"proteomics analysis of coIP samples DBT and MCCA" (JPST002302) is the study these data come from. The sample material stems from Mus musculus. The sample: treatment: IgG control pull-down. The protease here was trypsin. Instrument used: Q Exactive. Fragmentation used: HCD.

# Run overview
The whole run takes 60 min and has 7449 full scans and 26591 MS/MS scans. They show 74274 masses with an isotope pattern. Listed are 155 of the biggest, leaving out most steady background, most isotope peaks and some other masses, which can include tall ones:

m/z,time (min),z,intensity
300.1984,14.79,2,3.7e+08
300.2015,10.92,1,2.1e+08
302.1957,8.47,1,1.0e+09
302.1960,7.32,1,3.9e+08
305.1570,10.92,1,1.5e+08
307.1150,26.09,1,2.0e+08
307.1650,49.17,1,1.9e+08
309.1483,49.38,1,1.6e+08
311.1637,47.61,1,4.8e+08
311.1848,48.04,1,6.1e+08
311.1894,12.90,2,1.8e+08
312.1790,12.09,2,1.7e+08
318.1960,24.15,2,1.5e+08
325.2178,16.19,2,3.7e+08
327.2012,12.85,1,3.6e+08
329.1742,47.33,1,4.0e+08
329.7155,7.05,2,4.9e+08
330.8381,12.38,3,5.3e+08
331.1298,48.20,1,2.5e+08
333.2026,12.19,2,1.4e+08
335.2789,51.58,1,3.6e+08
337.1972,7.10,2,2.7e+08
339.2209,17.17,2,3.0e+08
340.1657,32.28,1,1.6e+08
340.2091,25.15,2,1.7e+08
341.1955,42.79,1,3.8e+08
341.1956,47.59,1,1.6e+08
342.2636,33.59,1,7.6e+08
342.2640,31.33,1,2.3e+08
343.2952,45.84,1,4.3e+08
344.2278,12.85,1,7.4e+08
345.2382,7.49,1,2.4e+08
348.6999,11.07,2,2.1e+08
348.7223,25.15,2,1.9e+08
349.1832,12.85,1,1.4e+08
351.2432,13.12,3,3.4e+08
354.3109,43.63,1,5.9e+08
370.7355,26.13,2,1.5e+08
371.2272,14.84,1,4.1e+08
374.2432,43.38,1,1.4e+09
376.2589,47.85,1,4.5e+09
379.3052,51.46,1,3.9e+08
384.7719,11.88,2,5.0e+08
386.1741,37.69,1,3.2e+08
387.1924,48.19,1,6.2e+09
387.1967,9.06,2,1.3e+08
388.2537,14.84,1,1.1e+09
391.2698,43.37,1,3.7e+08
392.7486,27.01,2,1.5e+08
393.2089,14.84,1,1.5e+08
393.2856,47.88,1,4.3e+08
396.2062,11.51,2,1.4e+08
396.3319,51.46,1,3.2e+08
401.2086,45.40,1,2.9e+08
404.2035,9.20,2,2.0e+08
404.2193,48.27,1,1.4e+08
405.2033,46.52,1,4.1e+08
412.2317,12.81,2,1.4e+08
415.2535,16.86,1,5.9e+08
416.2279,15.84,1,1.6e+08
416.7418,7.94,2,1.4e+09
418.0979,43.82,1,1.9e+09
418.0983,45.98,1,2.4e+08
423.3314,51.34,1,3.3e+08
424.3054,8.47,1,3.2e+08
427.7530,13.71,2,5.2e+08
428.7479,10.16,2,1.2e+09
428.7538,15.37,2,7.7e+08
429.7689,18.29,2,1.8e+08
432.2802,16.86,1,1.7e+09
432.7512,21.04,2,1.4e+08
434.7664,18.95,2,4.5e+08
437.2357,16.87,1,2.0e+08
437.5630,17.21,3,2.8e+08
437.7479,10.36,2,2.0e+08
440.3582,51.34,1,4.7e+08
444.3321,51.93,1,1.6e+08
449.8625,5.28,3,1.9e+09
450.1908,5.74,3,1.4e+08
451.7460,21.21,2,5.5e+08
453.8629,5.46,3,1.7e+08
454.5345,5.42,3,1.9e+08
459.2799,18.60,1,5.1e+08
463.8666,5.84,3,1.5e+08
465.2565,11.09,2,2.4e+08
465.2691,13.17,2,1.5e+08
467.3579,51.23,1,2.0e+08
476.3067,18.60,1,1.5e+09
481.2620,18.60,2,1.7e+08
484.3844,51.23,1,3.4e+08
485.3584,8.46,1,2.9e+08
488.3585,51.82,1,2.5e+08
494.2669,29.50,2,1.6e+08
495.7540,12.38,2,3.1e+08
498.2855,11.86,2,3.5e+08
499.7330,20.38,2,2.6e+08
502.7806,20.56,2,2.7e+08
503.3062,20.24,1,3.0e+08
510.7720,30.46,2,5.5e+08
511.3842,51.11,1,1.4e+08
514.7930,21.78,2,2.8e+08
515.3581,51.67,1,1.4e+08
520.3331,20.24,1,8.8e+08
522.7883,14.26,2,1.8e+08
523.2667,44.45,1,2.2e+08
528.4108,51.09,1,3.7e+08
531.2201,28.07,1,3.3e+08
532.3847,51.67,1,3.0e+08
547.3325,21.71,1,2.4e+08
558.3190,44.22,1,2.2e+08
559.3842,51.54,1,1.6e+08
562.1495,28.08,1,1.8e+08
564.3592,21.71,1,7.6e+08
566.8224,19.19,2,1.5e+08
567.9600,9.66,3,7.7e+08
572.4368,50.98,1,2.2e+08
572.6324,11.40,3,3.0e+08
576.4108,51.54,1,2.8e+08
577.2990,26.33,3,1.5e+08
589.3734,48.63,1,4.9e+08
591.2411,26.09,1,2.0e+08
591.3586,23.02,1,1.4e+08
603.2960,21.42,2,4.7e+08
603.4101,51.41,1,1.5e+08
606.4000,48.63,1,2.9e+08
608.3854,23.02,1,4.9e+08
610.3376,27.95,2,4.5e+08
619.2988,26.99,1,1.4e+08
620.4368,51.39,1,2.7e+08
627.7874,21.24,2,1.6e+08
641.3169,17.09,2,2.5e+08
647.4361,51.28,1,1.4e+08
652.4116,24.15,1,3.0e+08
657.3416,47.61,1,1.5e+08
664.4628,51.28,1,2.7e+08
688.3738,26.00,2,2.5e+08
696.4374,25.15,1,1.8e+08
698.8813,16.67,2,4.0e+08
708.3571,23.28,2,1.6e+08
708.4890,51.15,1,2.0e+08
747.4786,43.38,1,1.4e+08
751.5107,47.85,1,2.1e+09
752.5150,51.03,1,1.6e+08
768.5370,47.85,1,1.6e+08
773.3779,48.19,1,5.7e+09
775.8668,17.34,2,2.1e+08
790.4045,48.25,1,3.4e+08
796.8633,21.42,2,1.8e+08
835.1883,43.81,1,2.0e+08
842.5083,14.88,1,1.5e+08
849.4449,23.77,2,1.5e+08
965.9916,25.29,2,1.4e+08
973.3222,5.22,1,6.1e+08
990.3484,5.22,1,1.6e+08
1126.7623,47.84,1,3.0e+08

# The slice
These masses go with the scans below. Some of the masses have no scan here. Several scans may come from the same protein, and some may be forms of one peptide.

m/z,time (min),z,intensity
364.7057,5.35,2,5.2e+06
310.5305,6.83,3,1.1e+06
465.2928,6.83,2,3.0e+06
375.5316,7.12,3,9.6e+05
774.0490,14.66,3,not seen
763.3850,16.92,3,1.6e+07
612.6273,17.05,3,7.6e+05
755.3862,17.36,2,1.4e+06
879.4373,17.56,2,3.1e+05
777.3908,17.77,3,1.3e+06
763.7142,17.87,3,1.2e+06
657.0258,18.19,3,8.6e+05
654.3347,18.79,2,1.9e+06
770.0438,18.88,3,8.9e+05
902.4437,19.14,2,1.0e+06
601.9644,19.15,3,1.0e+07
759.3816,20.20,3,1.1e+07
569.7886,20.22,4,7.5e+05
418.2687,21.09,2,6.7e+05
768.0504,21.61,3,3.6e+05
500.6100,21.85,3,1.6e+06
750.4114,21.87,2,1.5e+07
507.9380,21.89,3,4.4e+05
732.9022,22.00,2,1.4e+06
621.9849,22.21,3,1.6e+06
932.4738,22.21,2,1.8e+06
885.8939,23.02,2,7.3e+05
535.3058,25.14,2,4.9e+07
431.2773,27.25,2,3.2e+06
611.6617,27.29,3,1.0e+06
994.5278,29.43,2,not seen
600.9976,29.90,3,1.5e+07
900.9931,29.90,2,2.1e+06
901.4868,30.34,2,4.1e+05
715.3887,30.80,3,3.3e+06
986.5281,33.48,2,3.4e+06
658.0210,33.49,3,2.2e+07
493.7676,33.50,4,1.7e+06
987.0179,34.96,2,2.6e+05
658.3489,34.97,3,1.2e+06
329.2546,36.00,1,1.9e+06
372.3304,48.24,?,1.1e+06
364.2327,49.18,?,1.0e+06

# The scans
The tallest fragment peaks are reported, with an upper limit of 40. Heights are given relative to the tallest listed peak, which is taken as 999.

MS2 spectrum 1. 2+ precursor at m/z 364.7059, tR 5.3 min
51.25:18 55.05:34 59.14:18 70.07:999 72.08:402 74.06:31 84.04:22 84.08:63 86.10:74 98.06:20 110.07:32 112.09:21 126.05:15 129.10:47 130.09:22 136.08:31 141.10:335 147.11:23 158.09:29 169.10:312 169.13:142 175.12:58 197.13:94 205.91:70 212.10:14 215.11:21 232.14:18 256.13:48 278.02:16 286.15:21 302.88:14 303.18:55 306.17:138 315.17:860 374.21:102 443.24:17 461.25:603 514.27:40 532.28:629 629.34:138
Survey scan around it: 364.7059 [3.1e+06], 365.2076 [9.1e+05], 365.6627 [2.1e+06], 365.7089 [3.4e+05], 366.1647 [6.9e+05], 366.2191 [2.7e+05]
Ranked matches:
* VPASAAGR, confident, 99%
From: Insulin-like growth factor 2 mRNA-binding protein 1 (Igf2bp1, O88477)
Peak identities:
imm(P)	70.07
imm(V)	72.08
imm(R-NH3)	112.09
internal PA-CO	141.10
y1-NH3	158.09
internal PA	169.10
a2	169.13
y1	175.12
b2	197.13
y2-NH3	215.11
y2	232.14
internal PAS	256.13
y3-NH3	286.15
y3	303.18
y7-H2O^2	306.17
y7^2	315.17
y4	374.21
y5-H2O	443.24
y5	461.25
y6-H2O	514.27
y6	532.28
y7	629.34

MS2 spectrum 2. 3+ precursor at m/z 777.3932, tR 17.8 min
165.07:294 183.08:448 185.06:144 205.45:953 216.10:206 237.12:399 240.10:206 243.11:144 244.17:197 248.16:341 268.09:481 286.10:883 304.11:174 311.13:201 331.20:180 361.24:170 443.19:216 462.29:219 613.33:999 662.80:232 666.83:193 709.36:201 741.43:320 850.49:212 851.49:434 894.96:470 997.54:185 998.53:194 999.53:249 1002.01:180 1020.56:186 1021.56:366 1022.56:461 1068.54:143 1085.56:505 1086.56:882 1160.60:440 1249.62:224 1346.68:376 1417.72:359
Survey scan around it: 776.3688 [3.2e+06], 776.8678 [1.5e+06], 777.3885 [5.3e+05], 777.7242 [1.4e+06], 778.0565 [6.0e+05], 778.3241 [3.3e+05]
Ranked matches:
* [Acetyl]-ASQNVGTNVAWYQQKPGQSPK, probable, 85%
* another sequence or form, unlikely, 15%
From: Immunoglobulin kappa variable 6-15 (Igkv6-15, A0A140T8M5)
Peak identities:
b2-H2O	183.08
y2	244.17
b3-H2O	311.13
y3	331.20
b4	443.19
y6	613.33
y12^2	709.36
y7	741.43
y16^2	894.96
y9	997.54
y10	1160.60
y11	1346.68
y12	1417.72

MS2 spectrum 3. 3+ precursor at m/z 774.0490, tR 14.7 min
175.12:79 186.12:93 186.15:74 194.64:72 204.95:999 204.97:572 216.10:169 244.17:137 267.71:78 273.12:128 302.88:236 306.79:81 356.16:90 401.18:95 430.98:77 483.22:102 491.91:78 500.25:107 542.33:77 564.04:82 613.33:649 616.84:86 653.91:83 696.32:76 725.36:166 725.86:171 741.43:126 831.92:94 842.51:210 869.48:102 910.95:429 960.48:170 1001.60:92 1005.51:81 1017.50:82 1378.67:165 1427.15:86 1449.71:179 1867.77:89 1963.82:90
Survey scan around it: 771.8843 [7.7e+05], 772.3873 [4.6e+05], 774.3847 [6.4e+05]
Relative to scan 2, the neutral mass is about 10.03 Da lighter. Recurring here: scan 2's y2, y6 and y7.
Ranked matches:
* ASQNVGTNVAW[Dioxidation]YQQKPGQSPK, probable, 85%
* another sequence or form, unlikely, 15%
From: Immunoglobulin kappa variable 6-15 (Igkv6-15, A0A140T8M5)
Peak identities:
y2	244.17
internal GTN	273.12
b4	401.18
b5-NH3	483.22
b5	500.25
y6	613.33
y12^2	725.36
y12^2+i	725.86
y7	741.43
y14^2	831.92
y8	869.48
y16^2	910.95
y17^2	960.48
y18^2	1017.50
y11	1378.67
y12	1449.71

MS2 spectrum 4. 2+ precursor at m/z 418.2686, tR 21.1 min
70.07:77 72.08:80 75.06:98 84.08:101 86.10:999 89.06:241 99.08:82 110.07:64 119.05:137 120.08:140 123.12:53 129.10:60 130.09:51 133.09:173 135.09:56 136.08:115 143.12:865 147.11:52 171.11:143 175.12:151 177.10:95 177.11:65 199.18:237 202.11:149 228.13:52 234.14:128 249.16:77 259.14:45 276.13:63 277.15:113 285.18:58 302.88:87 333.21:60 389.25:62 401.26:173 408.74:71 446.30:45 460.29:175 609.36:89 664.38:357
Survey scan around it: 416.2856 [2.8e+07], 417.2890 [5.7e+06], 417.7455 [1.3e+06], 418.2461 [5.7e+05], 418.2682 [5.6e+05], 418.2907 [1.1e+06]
Ranked matches:
* LIYLVSK, confident, 99%
From: Igk protein (Igk, Q58EU8)
Peak identities:
imm(V)	72.08
imm(K-NH3)	84.08
imm(L/I)	86.10
y1-H2O	129.10
y1-NH3	130.09
imm(Y)	136.08
y1	147.11
a2	199.18
y2	234.14
y3	333.21
y4	446.30
y5	609.36

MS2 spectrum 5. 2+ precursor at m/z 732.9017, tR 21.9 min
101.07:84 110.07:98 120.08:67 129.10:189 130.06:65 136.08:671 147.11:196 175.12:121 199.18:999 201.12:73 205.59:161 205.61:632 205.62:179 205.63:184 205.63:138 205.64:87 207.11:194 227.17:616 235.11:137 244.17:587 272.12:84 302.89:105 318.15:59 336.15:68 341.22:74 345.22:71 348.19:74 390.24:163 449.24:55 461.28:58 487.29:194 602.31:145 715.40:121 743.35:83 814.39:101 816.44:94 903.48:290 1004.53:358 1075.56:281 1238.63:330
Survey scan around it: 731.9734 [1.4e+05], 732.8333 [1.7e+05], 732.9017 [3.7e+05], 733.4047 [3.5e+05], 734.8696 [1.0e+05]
Ranked matches:
* LIYATSTLDSGVPK, likely, 75%
* another sequence or form, unlikely, 25%
Peak identities:
y1-H2O	129.10
imm(Y)	136.08
y1	147.11
a2	199.18
internal YA-CO	207.11
b2	227.17
internal YA	235.11
y2	244.17
internal YAT-H2O	318.15
internal YAT	336.15
internal IYA	348.19
b3	390.24
internal IYAT	449.24
b4	461.28
y5	487.29
y6	602.31
y7	715.40
y8	816.44
y9	903.48
y10	1004.53
y11	1075.56
y12	1238.63

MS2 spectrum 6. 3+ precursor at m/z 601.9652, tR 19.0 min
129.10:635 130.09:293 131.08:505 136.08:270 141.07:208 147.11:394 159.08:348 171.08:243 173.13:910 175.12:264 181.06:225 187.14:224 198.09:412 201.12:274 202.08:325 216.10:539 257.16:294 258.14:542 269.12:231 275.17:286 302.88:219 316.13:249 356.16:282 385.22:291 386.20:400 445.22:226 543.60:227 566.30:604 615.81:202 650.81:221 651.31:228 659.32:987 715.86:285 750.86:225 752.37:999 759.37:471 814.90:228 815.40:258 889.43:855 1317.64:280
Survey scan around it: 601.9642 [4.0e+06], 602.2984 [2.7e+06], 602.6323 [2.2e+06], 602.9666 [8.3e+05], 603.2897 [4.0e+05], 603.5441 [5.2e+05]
Ranked matches:
* ASQSISNNLHWYQQK, confident, 99%
From: Immunoglobulin kappa chain variable 5-43 (Igkv5-43, A0A0B4J1J2)
Peak identities:
y1-H2O	129.10
y1-NH3	130.09
a2	131.08
imm(Y)	136.08
b2-H2O	141.07
y1	147.11
b2	159.08
internal SI-CO	173.13
internal SQ-H2O	198.09
internal SI	201.12
internal SN	202.08
internal SQ	216.10
y2-H2O	257.16
y2-NH3	258.14
b3-H2O	269.12
y2	275.17
internal SNN	316.13
b4-H2O	356.16
y3-H2O	385.22
y3-NH3	386.20
y6^2	445.22
y4	566.30
y9^2	615.81
y10-NH3^2	650.81
y10-NH3^2+i	651.31
y10^2	659.32
y11^2	715.86
y12-NH3^2	750.86
y5	752.37
y12^2	759.37
y13-NH3^2	814.90
y13-NH3^2+i	815.40
y6	889.43
y10	1317.64

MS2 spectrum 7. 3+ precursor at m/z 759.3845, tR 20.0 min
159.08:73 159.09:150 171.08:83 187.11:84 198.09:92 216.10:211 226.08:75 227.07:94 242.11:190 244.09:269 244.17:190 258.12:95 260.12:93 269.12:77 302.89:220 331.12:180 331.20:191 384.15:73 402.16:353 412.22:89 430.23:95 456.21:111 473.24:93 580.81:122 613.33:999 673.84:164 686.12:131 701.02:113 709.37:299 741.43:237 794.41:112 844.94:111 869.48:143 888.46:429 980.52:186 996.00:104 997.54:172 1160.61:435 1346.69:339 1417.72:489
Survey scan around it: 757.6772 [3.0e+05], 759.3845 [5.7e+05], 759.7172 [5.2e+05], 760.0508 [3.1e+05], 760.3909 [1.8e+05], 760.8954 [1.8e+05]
Ranked matches:
* ASQDVSTAVAWYQQKPGQSPK, confident, 99%
From: Immunoglobulin kappa chain variable 6-25 (Igkv6-25, A0A140T8N7)
Peak identities:
b2	159.08
imm(W)	159.09
internal VS	187.11
internal SQ-H2O	198.09
internal SQ	216.10
internal STA-H2O	242.11
internal QD	244.09
y2	244.17
internal AW	258.12
internal STA	260.12
b3-H2O	269.12
internal SQD	331.12
y3	331.20
b4-H2O	384.15
b4	402.16
y10^2	580.81
y6	613.33
y11^2	673.84
y12^2	709.37
y7	741.43
y14^2	794.41
y15^2	844.94
y8	869.48
y16^2	888.46
y9-NH3	980.52
y9	997.54
y10	1160.61
y11	1346.69
y12	1417.72

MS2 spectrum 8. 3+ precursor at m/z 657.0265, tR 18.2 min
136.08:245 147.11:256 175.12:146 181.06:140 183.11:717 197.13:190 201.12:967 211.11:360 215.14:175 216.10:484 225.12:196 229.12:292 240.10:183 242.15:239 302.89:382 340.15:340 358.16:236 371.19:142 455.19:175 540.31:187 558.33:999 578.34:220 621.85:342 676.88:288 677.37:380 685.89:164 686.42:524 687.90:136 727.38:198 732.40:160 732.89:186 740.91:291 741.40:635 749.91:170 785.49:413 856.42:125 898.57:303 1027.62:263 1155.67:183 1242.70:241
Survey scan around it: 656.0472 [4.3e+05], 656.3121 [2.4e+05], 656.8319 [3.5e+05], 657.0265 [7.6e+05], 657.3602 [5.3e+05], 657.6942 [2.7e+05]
Ranked matches:
* EVQLQQSGAELVKPGASVK at M+1, likely, 75%
* EVQLQESGAELVKPGASVK, unlikely, 15%
From: Immunoglobulin heavy variable 14-2 (Ighv14-2, A0A075B5R7), if the peptide is right
Peak identities (first sequence):
y1	147.11
a2	201.12
b2-H2O	211.11
internal QS	216.10
b2	229.12
internal QL	242.15
b3-NH3	340.15
internal GAEL	371.19
y6-H2O	540.31
y6	558.33
y12^2	578.34
y13^2	621.85
y14-H2O^2	676.88
y14-NH3^2	677.37
y14^2	685.89
y7	686.42
y15-H2O^2	740.91
y15-NH3^2	741.40
y15^2	749.91
y8	785.49
y9	898.57
y10	1027.62
y12	1155.67
y13	1242.70

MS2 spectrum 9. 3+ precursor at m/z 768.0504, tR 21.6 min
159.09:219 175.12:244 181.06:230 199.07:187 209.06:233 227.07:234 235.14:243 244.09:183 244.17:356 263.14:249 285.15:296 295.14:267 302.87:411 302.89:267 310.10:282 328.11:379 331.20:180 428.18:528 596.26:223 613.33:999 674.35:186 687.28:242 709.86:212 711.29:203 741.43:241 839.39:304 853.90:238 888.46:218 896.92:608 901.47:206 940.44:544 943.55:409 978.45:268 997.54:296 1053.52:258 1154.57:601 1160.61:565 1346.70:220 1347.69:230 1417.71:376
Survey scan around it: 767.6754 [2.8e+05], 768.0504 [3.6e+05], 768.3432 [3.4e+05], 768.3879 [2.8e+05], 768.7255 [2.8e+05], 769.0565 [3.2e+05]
Against scan 7, the neutral mass is about 26.00 Da heavier. Shared peaks include scan 7's y3, y6, y7, y9, y10, y11, y12 and y16^2.
Ranked matches:
* [Delta:H(2)C(2)]-ASQDVSTAVAWYQQKPGQSPK, probable, 85%
* another sequence or form, unlikely, 15%
From: Immunoglobulin kappa chain variable 6-25 (Igkv6-25, A0A140T8N7)
Peak identities:
imm(W)	159.09
y2	244.17
a3	285.15
b3-H2O	295.14
y3	331.20
b4	428.18
b6-H2O	596.26
y6	613.33
y7	741.43
y16^2	888.46
y9	997.54
y10	1160.61
y11	1346.70
y12	1417.71

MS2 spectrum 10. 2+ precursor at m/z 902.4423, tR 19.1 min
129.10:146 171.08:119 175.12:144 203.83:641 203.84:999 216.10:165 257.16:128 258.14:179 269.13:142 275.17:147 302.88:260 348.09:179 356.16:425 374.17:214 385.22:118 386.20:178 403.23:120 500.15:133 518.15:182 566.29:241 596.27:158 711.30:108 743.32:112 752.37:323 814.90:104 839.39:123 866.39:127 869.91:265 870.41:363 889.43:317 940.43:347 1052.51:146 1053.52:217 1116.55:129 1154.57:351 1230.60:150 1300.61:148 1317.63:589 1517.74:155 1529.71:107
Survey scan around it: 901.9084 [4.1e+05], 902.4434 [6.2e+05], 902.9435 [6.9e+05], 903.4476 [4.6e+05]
Same neutral mass as scan 6, in a different charge state and at about the same time. Recurring here: scan 6's y2, y4, y5, y6 and y10.
Ranked matches:
* ASQSISNNLHWYQQK, confident, 99%
From: Immunoglobulin kappa chain variable 5-43 (Igkv5-43, A0A0B4J1J2)
Peak identities:
y1-H2O	129.10
internal SQ	216.10
y2-H2O	257.16
y2-NH3	258.14
b3-H2O	269.13
y2	275.17
b4-H2O	356.16
b4	374.17
y3-H2O	385.22
y3-NH3	386.20
y3	403.23
y4	566.29
y5	752.37
y13-NH3^2	814.90
y6	889.43
b10	1052.51
y8	1116.55
y9	1230.60
y10-NH3	1300.61
y10	1317.63
y12	1517.74
b13	1529.71

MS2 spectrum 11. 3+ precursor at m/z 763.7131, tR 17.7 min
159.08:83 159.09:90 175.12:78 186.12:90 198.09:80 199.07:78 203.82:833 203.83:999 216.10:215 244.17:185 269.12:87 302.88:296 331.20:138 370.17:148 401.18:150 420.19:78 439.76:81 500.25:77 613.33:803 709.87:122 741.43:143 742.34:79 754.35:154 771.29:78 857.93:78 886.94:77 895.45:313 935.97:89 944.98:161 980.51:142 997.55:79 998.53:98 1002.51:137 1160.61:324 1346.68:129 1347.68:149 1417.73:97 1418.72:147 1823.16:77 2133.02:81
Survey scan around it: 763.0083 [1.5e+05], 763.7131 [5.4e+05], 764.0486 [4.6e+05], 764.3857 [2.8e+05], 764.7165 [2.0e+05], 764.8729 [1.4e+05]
Relative to scan 3, this peptide measures about 31.01 Da lighter. Shared peaks include that scan's b4, b5, y2, y6 and y7. Moved by the same mass, divided by the ion's charge: scan 3's y16^2 to 895.45, y17^2 to 944.98.
Ranked matches:
* ASQNVGTN[Deamidated]VAWYQQKPGQSPK, likely, 75%
* another sequence or form, unlikely, 25%
From: Immunoglobulin kappa variable 6-15 (Igkv6-15, A0A140T8M5), if the peptide is right
Peak identities:
b2	159.08
imm(W)	159.09
internal SQ-H2O	198.09
internal SQ	216.10
y2	244.17
b3-H2O	269.12
y3	331.20
internal PGQS	370.17
b4	401.18
internal YQQ	420.19
b5	500.25
y6	613.33
y7	741.43
y15-H2O^2	857.93
y16-NH3^2	886.94
y16^2	895.45
y17-H2O^2	935.97
y17^2	944.98
y9-NH3	980.51
y9	997.55
y10	1160.61
y11	1346.68
y11+i	1347.68
y12	1417.73

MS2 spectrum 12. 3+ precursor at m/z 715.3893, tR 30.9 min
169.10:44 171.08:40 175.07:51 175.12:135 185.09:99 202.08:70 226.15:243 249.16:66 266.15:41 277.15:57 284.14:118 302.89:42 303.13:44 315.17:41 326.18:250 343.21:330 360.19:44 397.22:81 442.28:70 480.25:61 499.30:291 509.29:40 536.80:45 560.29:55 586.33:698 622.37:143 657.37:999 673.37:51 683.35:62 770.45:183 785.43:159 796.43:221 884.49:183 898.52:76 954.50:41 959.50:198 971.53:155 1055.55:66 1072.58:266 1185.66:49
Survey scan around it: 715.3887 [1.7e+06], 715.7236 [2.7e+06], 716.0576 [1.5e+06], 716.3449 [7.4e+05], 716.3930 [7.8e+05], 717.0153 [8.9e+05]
Ranked matches:
* SSPKPWIYLTSNLASGVPAR, confident, 99%
From: Immunoglobulin kappa variable 4-68 (Igkv4-68, A0A0B4J1I7)
Peak identities:
internal PA	169.10
b2	175.07
y1	175.12
internal SP	185.09
internal SN	202.08
internal PK	226.15
internal IY-CO	249.16
internal IY	277.15
internal PW	284.14
internal TSN	303.13
internal SNL	315.17
y3-NH3	326.18
y3	343.21
internal PWI	397.22
y4	442.28
b8^2	480.25
y5	499.30
internal PKPW	509.29
b9^2	536.80
internal PWIY	560.29
y6	586.33
internal PKPWI	622.37
y7	657.37
internal PWIYL	673.37
b6	683.35
y8	770.45
internal PKPWIY	785.43
b7	796.43
y9	884.49
y10-NH3	954.50
b8	959.50
y10	971.53
b9-NH3	1055.55
b9	1072.58
y12	1185.66

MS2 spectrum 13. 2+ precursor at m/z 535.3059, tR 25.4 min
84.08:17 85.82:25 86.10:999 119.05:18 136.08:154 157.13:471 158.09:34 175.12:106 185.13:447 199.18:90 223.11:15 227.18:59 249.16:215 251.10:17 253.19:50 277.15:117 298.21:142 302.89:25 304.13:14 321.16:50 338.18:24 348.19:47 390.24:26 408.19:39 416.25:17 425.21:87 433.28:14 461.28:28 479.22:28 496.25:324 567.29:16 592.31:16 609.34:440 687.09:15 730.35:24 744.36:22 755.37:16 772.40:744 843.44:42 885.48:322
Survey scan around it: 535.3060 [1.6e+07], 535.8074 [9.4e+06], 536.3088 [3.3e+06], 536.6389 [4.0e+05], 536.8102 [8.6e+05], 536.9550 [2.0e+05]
Ranked matches:
* ALIYLASYR, likely, 75%
* another sequence or form, unlikely, 25%
Peak identities:
imm(L/I)	86.10
imm(Y)	136.08
a2	157.13
y1-NH3	158.09
y1	175.12
b2	185.13
internal LI-CO	199.18
internal SY-CO	223.11
internal LI	227.18
internal IY-CO	249.16
internal SY	251.10
internal IY	277.15
b3	298.21
y2-NH3	321.16
y2	338.18
internal YLA	348.19
internal LIY	390.24
y3-NH3	408.19
y3	425.21
a4	433.28
b4	461.28
y4-NH3	479.22
y4	496.25
y5-NH3	592.31
y5	609.34
y6-NH3	755.37
y6	772.40
y7	885.48

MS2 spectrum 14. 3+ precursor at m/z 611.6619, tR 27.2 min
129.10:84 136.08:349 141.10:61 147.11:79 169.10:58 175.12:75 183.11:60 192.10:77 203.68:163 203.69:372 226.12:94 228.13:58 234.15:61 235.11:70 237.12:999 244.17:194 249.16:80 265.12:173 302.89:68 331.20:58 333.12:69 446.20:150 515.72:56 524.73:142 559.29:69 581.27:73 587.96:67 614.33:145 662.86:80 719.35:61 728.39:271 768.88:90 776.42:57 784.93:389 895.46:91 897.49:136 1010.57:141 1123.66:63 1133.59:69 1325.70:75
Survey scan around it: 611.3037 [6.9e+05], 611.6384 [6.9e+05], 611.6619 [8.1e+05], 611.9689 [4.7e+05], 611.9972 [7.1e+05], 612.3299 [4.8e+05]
Ranked matches:
* TYLNW[Dioxidation]LLQRPGQSPK, probable, 90%
From: Igk protein (Igk, Q58EU8)
Peak identities:
y1-H2O	129.10
imm(Y)	136.08
y1	147.11
internal LN	228.13
a2	237.12
y2	244.17
b2	265.12
y3	331.20
internal NW[Dioxidation]	333.12
internal LNW[Dioxidation]	446.20
internal LNW[Dioxidation]L	559.29
y11-NH3^2	662.86
y12^2	728.39
y13-NH3^2	776.42
y13^2	784.93
y8	897.49
y9	1010.57
y10	1123.66

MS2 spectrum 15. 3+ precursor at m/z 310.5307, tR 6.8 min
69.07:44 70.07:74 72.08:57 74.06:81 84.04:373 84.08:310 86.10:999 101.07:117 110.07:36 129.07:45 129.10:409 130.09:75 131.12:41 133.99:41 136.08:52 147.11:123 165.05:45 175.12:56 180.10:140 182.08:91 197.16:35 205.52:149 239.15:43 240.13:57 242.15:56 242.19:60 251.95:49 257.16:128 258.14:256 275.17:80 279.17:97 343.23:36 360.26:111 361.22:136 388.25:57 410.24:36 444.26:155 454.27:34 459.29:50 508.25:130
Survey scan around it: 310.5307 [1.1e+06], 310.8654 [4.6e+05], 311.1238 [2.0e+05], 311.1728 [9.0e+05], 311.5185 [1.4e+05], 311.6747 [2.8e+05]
Ranked matches:
* KLTQAIQK, confident, 99%
From: Small ribosomal subunit protein mS40 (Mrps18b, Q99N84)
Peak identities:
y1^2	74.06
imm(Q-NH3)	84.04
imm(K-NH3)	84.08
imm(L/I)	86.10
imm(Q)	101.07
y1-H2O	129.10
y1-NH3	130.09
y1	147.11
b2	242.19
y2-H2O	257.16
y2-NH3	258.14
y2	275.17
b3	343.23
y3	388.25
b4-NH3	454.27
y4	459.29

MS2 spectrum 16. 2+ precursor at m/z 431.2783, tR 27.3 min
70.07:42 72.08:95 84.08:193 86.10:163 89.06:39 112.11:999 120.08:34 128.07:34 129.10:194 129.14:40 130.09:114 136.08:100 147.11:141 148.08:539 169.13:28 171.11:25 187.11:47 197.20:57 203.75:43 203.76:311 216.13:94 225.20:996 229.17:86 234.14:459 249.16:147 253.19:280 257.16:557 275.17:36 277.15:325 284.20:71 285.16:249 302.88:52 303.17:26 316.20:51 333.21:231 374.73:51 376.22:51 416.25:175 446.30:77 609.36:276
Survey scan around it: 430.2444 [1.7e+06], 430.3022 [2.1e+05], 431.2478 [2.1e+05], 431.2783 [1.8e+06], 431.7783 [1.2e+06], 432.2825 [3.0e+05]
Against scan 4, this peptide measures about 26.02 Da heavier. The peaks in common include scan 4's y1, y2, y3, y4 and y5.
Ranked matches:
* [Delta:H(2)C(2)]-LIYLVSK, probable, 90%
From: Igk protein (Igk, Q58EU8)
Peak identities:
imm(V)	72.08
imm(K-NH3)	84.08
imm(L/I)	86.10
a1	112.11
y1-H2O	129.10
y1-NH3	130.09
imm(Y)	136.08
y1	147.11
internal VS	187.11
y2-H2O	216.13
a2	225.20
y2	234.14
internal IY-CO	249.16
b2	253.19
internal IY	277.15
y3	333.21
internal YLV	376.22
b3	416.25
y4	446.30
y5	609.36

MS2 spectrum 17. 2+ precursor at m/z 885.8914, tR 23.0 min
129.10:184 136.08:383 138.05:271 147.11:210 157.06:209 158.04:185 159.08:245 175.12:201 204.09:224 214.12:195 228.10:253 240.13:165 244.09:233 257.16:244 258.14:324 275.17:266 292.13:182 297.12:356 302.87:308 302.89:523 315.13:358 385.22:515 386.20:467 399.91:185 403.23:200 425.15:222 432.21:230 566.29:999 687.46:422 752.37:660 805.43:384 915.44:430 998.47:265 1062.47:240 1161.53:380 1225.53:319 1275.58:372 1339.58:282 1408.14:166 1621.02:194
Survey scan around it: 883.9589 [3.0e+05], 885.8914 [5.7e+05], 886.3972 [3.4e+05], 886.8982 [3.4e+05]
Ranked matches:
* ASSSVNYM[Oxidation]YWYQQK, confident, 99%
From: a variant or close relative of Ig-like domain-containing protein (I6L9E2)
Peak identities:
y1-H2O	129.10
imm(Y)	136.08
y1	147.11
b2	159.08
internal VN	214.12
b3-H2O	228.10
y2-H2O	257.16
y2-NH3	258.14
y2	275.17
internal YQ	292.13
b4-H2O	315.13
y3-H2O	385.22
y3-NH3	386.20
y3	403.23
internal NYM[Oxidation]	425.15
b5	432.21
y4	566.29
y5	752.37
y6	915.44
y7-CH4SO	998.47
y7	1062.47
y8-CH4SO	1161.53
y8	1225.53
y9-CH4SO	1275.58
y9	1339.58

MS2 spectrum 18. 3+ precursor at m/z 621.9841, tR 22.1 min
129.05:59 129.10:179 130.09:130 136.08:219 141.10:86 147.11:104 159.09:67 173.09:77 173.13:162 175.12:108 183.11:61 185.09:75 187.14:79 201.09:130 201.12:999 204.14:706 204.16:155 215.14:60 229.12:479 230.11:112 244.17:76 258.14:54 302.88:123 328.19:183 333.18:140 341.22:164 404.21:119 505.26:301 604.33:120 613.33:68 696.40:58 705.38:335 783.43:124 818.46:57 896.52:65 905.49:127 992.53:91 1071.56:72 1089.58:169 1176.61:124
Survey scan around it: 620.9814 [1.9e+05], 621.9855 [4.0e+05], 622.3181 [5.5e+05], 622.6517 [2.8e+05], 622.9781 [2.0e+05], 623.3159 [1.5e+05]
Ranked matches:
* DIVMTQSPSSLTVTAGEK, confident, 99%
From: Immunoglobulin kappa variable 8-19 (Igkv8-19, A0A0G2JFN8)
Peak identities:
y1-H2O	129.10
y1-NH3	130.09
y1	147.11
internal TA	173.09
internal SP	185.09
internal LT-CO	187.14
a2	201.12
internal LT	215.14
b2	229.12
internal TQ	230.11
y2-H2O	258.14
b3	328.19
y3	333.18
y4	404.21
y5	505.26
y6	604.33
y7	705.38
y8	818.46
y9	905.49
y10	992.53
y11-H2O	1071.56
y11	1089.58
y12	1176.61

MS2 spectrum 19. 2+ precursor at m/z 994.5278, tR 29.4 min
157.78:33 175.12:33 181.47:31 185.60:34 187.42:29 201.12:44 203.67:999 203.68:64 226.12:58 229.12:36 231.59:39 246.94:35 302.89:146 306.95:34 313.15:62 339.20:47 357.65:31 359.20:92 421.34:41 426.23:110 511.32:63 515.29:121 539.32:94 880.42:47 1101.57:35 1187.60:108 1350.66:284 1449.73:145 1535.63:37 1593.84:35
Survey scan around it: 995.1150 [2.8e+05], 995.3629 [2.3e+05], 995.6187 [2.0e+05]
Ranked matches: unknown

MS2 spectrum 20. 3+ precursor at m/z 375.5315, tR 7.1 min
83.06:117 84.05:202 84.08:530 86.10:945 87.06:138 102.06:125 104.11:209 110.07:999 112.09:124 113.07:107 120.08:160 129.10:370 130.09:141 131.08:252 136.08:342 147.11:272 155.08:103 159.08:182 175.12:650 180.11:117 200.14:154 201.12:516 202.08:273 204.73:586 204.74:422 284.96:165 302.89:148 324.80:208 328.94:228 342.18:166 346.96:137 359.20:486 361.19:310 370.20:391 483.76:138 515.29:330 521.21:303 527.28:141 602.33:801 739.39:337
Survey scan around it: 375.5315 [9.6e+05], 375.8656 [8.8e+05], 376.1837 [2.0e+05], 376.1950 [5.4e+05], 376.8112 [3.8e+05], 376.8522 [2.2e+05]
Ranked matches:
* ASNLHSGVPSR, likely, 75%
* another sequence or form, unlikely, 25%
Peak identities:
imm(L/I)	86.10
imm(N)	87.06
imm(H)	110.07
imm(R-NH3)	112.09
a2	131.08
b2	159.08
y1	175.12
y3^2	180.11
internal SN	202.08
y3-NH3	342.18
y3	359.20
y7-H2O^2	361.19
y7^2	370.20
y9^2	483.76
y5	515.29
y10^2	527.28
y6	602.33
y7	739.39

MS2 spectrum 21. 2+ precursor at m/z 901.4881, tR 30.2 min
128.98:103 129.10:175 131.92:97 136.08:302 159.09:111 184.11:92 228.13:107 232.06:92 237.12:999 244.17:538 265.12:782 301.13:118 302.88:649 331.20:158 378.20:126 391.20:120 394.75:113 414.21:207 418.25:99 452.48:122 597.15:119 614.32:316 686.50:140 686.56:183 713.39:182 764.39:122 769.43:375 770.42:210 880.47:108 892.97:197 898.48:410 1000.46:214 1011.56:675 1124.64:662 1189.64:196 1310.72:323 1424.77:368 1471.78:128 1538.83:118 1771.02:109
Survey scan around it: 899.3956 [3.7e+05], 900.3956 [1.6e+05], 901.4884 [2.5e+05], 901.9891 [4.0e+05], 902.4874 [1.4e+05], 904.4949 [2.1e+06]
Relative to scan 14, this peptide measures about 31.00 Da lighter. Shared peaks include scan 14's b2, y2 and y3. Moved by the same mass, divided by the ion's charge: scan 14's y13^2 to 769.43.
Ranked matches:
* TYLNWLLQRPGQ[Deamidated]SPK, probable, 95%
From: Igk protein (Igk, Q58EU8)
Peak identities:
y1-H2O	129.10
imm(Y)	136.08
imm(W)	159.09
internal LN	228.13
a2	237.12
y2	244.17
b2	265.12
internal NW	301.13
y3	331.20
b3	378.20
internal YLN	391.20
internal LNW	414.21
y6	614.32
y13^2	769.43
y7	770.42
y8-H2O	880.47
p-NH3^2	892.97
y8	898.48
y9	1011.56
y10	1124.64
y11	1310.72
y12	1424.77
b12	1471.78

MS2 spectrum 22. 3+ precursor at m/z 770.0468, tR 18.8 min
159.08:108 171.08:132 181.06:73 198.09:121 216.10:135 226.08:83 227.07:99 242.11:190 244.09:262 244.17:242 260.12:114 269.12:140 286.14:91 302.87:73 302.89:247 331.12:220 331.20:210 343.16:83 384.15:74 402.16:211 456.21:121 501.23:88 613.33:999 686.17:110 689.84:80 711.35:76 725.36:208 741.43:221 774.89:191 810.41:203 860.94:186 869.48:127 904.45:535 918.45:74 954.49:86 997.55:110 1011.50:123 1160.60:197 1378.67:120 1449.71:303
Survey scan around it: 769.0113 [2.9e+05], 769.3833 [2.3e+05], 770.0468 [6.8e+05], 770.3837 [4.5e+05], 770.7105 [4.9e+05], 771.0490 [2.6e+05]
Relative to scan 7, the neutral mass is about 31.99 Da heavier. Shared peaks include scan 7's b4, y2, y3, y6, y7, y8, y9 and y10. Shifted by that mass, divided by the ion's charge: that scan's y11 to 1378.67, y11^2 to 689.84, y12 to 1449.71, y12^2 to 725.36, y14^2 to 810.41.
Ranked matches:
* ASQDVSTAVAW[Dioxidation]YQQKPGQSPK, probable, 90%
From: Immunoglobulin kappa chain variable 6-25 (Igkv6-25, A0A140T8N7)
Peak identities:
b2	159.08
internal SQ-H2O	198.09
internal SQ	216.10
internal STA-H2O	242.11
internal QD	244.09
y2	244.17
internal STA	260.12
b3-H2O	269.12
internal SQD	331.12
y3	331.20
internal QDV	343.16
b4-H2O	384.15
b4	402.16
b5	501.23
y6	613.33
y11^2	689.84
y12^2	725.36
y7	741.43
y13^2	774.89
y14^2	810.41
y15^2	860.94
y8	869.48
y16^2	904.45
y9	997.55
y18^2	1011.50
y10	1160.60
y11	1378.67
y12	1449.71

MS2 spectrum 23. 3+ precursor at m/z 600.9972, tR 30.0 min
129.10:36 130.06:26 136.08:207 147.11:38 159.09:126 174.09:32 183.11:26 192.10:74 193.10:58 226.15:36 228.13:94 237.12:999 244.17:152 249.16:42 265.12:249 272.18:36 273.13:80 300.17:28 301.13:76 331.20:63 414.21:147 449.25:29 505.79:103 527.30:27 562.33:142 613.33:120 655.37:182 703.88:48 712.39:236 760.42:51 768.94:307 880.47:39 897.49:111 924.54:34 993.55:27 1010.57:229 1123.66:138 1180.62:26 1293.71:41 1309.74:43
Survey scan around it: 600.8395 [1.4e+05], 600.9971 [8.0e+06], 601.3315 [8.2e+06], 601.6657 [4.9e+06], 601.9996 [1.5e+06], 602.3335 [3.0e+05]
Compared with scan 21, this peptide measures about 0.99 Da lighter. The peaks in common include scan 21's b2, y2 and y3. Moved by the same mass: scan 21's y6 to 613.33, y8 to 897.49, y9 to 1010.57, y10 to 1123.66, y11 to 1309.74.
Ranked matches:
* TYLNWLLQRPGQSPK, confident, 99%
From: Igk protein (Igk, Q58EU8)
Peak identities:
y1-H2O	129.10
imm(Y)	136.08
y1	147.11
imm(W)	159.09
y2-H2O	226.15
internal LN	228.13
a2	237.12
y2	244.17
b2	265.12
internal WL-CO	272.18
internal NW-CO	273.13
internal WL	300.17
internal NW	301.13
y3	331.20
internal LNW	414.21
y8^2	449.25
y9^2	505.79
internal LNWL	527.30
y10^2	562.33
y6	613.33
y11^2	655.37
y12-NH3^2	703.88
y12^2	712.39
y13-NH3^2	760.42
y13^2	768.94
y8-NH3	880.47
y8	897.49
y9-NH3	993.55
y9	1010.57
y10	1123.66
y11	1309.74

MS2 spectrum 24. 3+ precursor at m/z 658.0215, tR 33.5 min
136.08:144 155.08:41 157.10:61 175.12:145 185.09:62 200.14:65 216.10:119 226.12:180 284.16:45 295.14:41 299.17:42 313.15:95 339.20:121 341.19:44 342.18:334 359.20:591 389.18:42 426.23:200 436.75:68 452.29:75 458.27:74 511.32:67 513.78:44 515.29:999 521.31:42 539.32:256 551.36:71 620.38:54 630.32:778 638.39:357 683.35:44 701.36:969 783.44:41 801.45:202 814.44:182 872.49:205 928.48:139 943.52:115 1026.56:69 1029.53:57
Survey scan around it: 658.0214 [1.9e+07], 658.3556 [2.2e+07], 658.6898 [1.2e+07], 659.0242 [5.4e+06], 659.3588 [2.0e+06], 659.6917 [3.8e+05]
Ranked matches:
* SPQLLVYAATNLADGVPSR, confident, 99%
From: Igk protein (Igk, I6L958)
Peak identities:
imm(Y)	136.08
a2	157.10
y1	175.12
b2	185.09
internal TN	216.10
internal PQ	226.12
internal VPS	284.16
b3-H2O	295.14
internal NLA	299.17
b3	313.15
internal PQL	339.20
y3-H2O	341.19
y3-NH3	342.18
y3	359.20
b4	426.23
internal PQLL	452.29
y4	458.27
a5	511.32
y5	515.29
b5-H2O	521.31
b5	539.32
internal PQLLV	551.36
b6-H2O	620.38
y6	630.32
b6	638.39
y7-H2O	683.35
y7	701.36
b7-H2O	783.44
b7	801.45
y8	814.44
b8	872.49
y9	928.48
b9	943.52
b10-H2O	1026.56
y10	1029.53

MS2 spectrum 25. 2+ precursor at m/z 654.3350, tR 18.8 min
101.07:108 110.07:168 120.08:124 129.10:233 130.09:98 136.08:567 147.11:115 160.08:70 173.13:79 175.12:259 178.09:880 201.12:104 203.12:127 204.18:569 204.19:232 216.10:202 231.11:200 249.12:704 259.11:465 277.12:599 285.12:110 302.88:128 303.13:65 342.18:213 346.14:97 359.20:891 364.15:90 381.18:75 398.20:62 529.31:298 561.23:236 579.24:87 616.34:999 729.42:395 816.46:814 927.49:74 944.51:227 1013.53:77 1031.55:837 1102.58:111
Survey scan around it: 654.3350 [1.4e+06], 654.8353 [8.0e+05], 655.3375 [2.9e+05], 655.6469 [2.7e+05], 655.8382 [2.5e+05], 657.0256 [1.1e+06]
Ranked matches:
* [Acetyl]-YASQSISGIPSR, likely, 80%
* another sequence or form, unlikely, 20%
From: Immunoglobulin kappa chain variable 5-43 (Igkv5-43, A0A0B4J1J2), if the peptide is right
Peak identities:
imm(Q)	101.07
imm(Y)	136.08
internal SI-CO	173.13
y1	175.12
a1	178.09
internal SI	201.12
internal SQ	216.10
a2	249.12
b2-H2O	259.11
b2	277.12
internal SQS-H2O	285.12
internal SQS	303.13
y3-NH3	342.18
b3-H2O	346.14
y3	359.20
b3	364.15
y5	529.31
b5-H2O	561.23
b5	579.24
y6	616.34
y7	729.42
y8	816.46
y9-NH3	927.49
y9	944.51
y10-H2O	1013.53
y10	1031.55
y11	1102.58

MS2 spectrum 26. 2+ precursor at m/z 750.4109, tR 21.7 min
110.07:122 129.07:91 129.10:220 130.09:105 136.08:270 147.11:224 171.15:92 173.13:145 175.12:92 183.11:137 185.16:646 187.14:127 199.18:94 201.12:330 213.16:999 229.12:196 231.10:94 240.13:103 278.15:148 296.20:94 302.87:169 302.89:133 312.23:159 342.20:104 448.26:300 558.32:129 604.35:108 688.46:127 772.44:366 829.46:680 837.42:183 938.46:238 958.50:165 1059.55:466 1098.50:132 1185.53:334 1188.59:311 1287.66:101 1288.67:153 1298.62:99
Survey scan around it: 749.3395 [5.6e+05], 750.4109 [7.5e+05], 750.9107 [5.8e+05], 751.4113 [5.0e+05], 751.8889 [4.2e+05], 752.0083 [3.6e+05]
Ranked matches:
* VLVETEGPAGVAVMK, confident, 99%
From: Enoyl-CoA delta isomerase 1, mitochondrial (Eci1, P42125)
Peak identities:
internal AG	129.07
y1-H2O	129.10
y1-NH3	130.09
y1	147.11
a2	185.16
internal VE-CO	201.12
b2	213.16
internal VE	229.12
internal ET	231.10
y2	278.15
b3	312.23
internal LVE	342.20
y4	448.26
y6	604.35
y8	772.44
y9	829.46
y10	958.50
y11	1059.55
y12	1188.59
y13	1287.66
y13+i	1288.67

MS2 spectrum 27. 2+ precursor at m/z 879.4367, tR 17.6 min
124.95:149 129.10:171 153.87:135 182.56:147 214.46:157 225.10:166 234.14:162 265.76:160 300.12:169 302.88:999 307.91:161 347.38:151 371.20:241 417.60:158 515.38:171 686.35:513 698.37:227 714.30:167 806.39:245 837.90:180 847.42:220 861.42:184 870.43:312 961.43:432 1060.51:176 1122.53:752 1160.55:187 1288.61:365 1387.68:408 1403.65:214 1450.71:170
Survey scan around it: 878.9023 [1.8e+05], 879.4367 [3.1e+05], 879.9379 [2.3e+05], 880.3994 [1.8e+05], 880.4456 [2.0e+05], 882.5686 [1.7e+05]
Ranked matches:
* VGVVDEVVPEDQVHSK plus a sodium ion in place of a proton (+21.982 Da), site not determined, probable, 90%
From: Enoyl-CoA delta isomerase 1, mitochondrial (Eci1, P42125)
Peak identities:
a2	129.10
y2	234.14
y3	371.20
b7	698.37
b15^2	806.39
p-H2O^2	870.43
y8	961.43
y9	1060.51
b11	1160.55
b12	1288.61
b13	1387.68
y12	1403.65

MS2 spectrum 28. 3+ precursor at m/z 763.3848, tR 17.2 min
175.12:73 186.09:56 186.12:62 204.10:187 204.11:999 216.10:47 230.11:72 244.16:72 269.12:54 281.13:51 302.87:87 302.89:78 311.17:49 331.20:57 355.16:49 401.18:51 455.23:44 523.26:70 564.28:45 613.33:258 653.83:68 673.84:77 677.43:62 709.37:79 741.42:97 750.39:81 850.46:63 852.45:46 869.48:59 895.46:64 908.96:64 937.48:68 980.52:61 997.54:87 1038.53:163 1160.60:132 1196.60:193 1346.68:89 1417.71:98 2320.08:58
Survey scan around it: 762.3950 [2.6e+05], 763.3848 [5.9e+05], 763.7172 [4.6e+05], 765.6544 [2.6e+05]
Relative to scan 3, this peptide measures about 31.99 Da lighter. The peaks in common include scan 3's b4, y2, y6, y7 and y8. Moved by the same mass: scan 3's y11 to 1346.68, y12 to 1417.71.
Ranked matches:
* ASQNVGTNVAWYQQKPGQSPK, confident, 99%
From: Immunoglobulin kappa variable 6-15 (Igkv6-15, A0A140T8M5)
Peak identities:
y2	244.16
b3-H2O	269.12
y3	331.20
b4	401.18
y6	613.33
y11^2	673.84
y7	741.42
y13-NH3^2	750.39
y8-NH3	852.45
y8	869.48
y9	997.54
y10	1160.60
y11	1346.68
y12	1417.71

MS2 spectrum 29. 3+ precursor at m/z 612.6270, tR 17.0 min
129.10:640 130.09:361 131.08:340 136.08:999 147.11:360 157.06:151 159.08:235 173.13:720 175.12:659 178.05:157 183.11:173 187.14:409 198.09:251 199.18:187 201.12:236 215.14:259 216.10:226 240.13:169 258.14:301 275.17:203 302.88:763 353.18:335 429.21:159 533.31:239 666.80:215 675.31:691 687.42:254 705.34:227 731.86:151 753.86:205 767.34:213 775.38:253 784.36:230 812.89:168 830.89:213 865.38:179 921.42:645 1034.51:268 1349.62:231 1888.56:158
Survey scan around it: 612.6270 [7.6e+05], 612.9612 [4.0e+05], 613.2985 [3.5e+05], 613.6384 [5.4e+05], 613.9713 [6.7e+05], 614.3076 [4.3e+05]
Relative to scan 6, this peptide measures about 31.99 Da heavier. The peaks in common include that scan's b2, y1 and y2. Moved by the same mass, divided by the ion's charge: scan 6's y5 to 784.36, y6 to 921.42, y10 to 1349.62, y10^2 to 675.31, y11^2 to 731.86.
Ranked matches:
* ASQSISNNLHW[Dioxidation]YQQK, probable, 85%
* another sequence or form, unlikely, 15%
From: Immunoglobulin kappa chain variable 5-43 (Igkv5-43, A0A0B4J1J2)
Peak identities:
y1-H2O	129.10
y1-NH3	130.09
a2	131.08
imm(Y)	136.08
y1	147.11
b2	159.08
internal SI-CO	173.13
internal SI-H2O	183.11
internal SQ-H2O	198.09
internal SI	201.12
internal SQ	216.10
y2-NH3	258.14
y2	275.17
internal ISNN	429.21
y10-NH3^2	666.80
y10^2	675.31
y11^2	731.86
y12^2	775.38
y5	784.36
y13-NH3^2	830.89
y6	921.42
y7	1034.51
y10	1349.62

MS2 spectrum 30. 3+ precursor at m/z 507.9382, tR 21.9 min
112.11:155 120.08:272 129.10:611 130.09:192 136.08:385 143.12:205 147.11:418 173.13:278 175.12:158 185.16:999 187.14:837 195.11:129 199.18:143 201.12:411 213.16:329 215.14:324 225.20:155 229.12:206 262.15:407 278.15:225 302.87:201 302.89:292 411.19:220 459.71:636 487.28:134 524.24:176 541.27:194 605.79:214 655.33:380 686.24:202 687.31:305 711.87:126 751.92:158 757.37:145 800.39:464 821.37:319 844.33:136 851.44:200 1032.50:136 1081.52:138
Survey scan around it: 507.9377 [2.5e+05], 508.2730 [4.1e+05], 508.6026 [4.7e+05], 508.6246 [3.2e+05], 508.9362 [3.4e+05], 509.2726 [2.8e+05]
Ranked matches:
* VLVETEGPAGVAVMK + a sodium ion in place of a proton (+21.982 Da) (site open), possible, 40%
* another sequence or form, possible, 60%
From: Enoyl-CoA delta isomerase 1, mitochondrial (Eci1, P42125), if the peptide is right
Peak identities:
y1-H2O	129.10
y1-NH3	130.09
y1	147.11
a2	185.16
b2	213.16
y2	278.15
y11^2	541.27
y12^2	605.79
y13^2	655.33
y14^2	711.87

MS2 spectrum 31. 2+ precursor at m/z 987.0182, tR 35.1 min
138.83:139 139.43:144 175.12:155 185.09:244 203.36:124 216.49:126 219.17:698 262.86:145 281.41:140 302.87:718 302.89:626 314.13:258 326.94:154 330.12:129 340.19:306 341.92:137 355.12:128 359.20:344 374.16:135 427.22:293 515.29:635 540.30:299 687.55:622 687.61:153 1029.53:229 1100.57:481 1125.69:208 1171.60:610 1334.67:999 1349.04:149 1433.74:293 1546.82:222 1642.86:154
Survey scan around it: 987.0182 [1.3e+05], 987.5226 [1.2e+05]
Against scan 24, the neutral mass is about 0.98 Da heavier. The peaks in common include that scan's b2, y1, y3, y5 and y10. Moved by the same mass: scan 24's b3 to 314.13, b4 to 427.22, b5 to 540.30.
Ranked matches:
* SPQ[Deamidated]LLVYAATNLADGVPSR, confident, 99%
From: Igk protein (Igk, I6L958)
Peak identities:
y1	175.12
b2	185.09
b3	314.13
internal PQ[Deamidated]L	340.19
y3	359.20
b4	427.22
y5	515.29
b5	540.30
y10	1029.53
y11	1100.57
y12	1171.60
y13	1334.67
y14	1433.74
y15	1546.82

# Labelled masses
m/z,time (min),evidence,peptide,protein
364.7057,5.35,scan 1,VPASAAGR,Igf2bp1
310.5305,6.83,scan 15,KLTQAIQK,Mrps18b
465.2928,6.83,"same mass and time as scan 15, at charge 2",KLTQAIQK,Mrps18b
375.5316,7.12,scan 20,ASNLHSGVPSR (uncertain),-
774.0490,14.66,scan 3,ASQNVGTNVAW[Dioxidation]YQQKPGQSPK,Igkv6-15
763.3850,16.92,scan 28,ASQNVGTNVAWYQQKPGQSPK,Igkv6-15
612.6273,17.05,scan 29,ASQSISNNLHW[Dioxidation]YQQK,Igkv5-43
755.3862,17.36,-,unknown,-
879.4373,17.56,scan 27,"VGVVDEVVPEDQVHSK plus a sodium ion in place of a proton (+21.982 Da), site not determined",Eci1
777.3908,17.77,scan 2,[Acetyl]-ASQNVGTNVAWYQQKPGQSPK,Igkv6-15
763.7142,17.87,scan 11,ASQNVGTN[Deamidated]VAWYQQKPGQSPK (uncertain),"Igkv6-15, if the peptide is right"
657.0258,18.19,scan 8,EVQLQQSGAELVKPGASVK at M+1 (uncertain),"Ighv14-2, if the peptide is right"
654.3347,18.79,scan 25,[Acetyl]-YASQSISGIPSR (uncertain),"Igkv5-43, if the peptide is right"
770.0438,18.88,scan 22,ASQDVSTAVAW[Dioxidation]YQQKPGQSPK,Igkv6-25
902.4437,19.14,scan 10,ASQSISNNLHWYQQK,Igkv5-43
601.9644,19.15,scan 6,ASQSISNNLHWYQQK,Igkv5-43
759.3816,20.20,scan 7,ASQDVSTAVAWYQQKPGQSPK,Igkv6-25
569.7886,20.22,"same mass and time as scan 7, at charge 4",ASQDVSTAVAWYQQKPGQSPK,Igkv6-25
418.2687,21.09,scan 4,LIYLVSK,Igk
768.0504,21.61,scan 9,[Delta:H(2)C(2)]-ASQDVSTAVAWYQQKPGQSPK,Igkv6-25
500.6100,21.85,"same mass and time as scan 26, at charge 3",VLVETEGPAGVAVMK,Eci1
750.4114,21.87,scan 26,VLVETEGPAGVAVMK,Eci1
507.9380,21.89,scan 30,VLVETEGPAGVAVMK with a sodium ion in place of a proton (+21.982 Da); the site is not settled (only a guess),"Eci1, if the peptide is right"
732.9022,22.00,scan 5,LIYATSTLDSGVPK (uncertain),-
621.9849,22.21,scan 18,DIVMTQSPSSLTVTAGEK,Igkv8-19
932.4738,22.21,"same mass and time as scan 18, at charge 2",DIVMTQSPSSLTVTAGEK,Igkv8-19
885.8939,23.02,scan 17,ASSSVNYM[Oxidation]YWYQQK,a variant or close relative of Ig-like domain-containing protein (I6L9E2)
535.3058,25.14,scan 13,ALIYLASYR (uncertain),-
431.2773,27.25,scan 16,[Delta:H(2)C(2)]-LIYLVSK,Igk
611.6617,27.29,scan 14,TYLNW[Dioxidation]LLQRPGQSPK,Igk
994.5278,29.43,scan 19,unknown,-
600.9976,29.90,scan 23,TYLNWLLQRPGQSPK,Igk
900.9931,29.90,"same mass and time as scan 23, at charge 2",TYLNWLLQRPGQSPK,Igk
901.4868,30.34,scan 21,TYLNWLLQRPGQ[Deamidated]SPK,Igk
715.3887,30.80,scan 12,SSPKPWIYLTSNLASGVPAR,Igkv4-68
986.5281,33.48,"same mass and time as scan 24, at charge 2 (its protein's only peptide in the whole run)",SPQLLVYAATNLADGVPSR,Igk (rests on one peptide)
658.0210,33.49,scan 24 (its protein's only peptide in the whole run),SPQLLVYAATNLADGVPSR,Igk (rests on one peptide)
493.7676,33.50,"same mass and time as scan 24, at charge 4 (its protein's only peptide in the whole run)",SPQLLVYAATNLADGVPSR,Igk (rests on one peptide)
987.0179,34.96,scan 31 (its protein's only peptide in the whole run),SPQ[Deamidated]LLVYAATNLADGVPSR,Igk (rests on one peptide)
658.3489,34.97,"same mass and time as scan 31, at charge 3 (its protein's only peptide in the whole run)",SPQ[Deamidated]LLVYAATNLADGVPSR,Igk (rests on one peptide)
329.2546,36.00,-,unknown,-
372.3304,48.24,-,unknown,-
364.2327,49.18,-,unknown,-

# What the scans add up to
- Scans 4, 14, 16, 21 and 23: 2 peptides of Igk protein (Igk, Q58EU8). These scans cover residues 56-70 and 72-78 of its 239 residues.
- Scans 26 and 27: 2 peptides of Enoyl-CoA delta isomerase 1, mitochondrial (Eci1, P42125). These scans cover residues 34-48 and 207-222 of its 289 residues. Scan 30 may belong here too.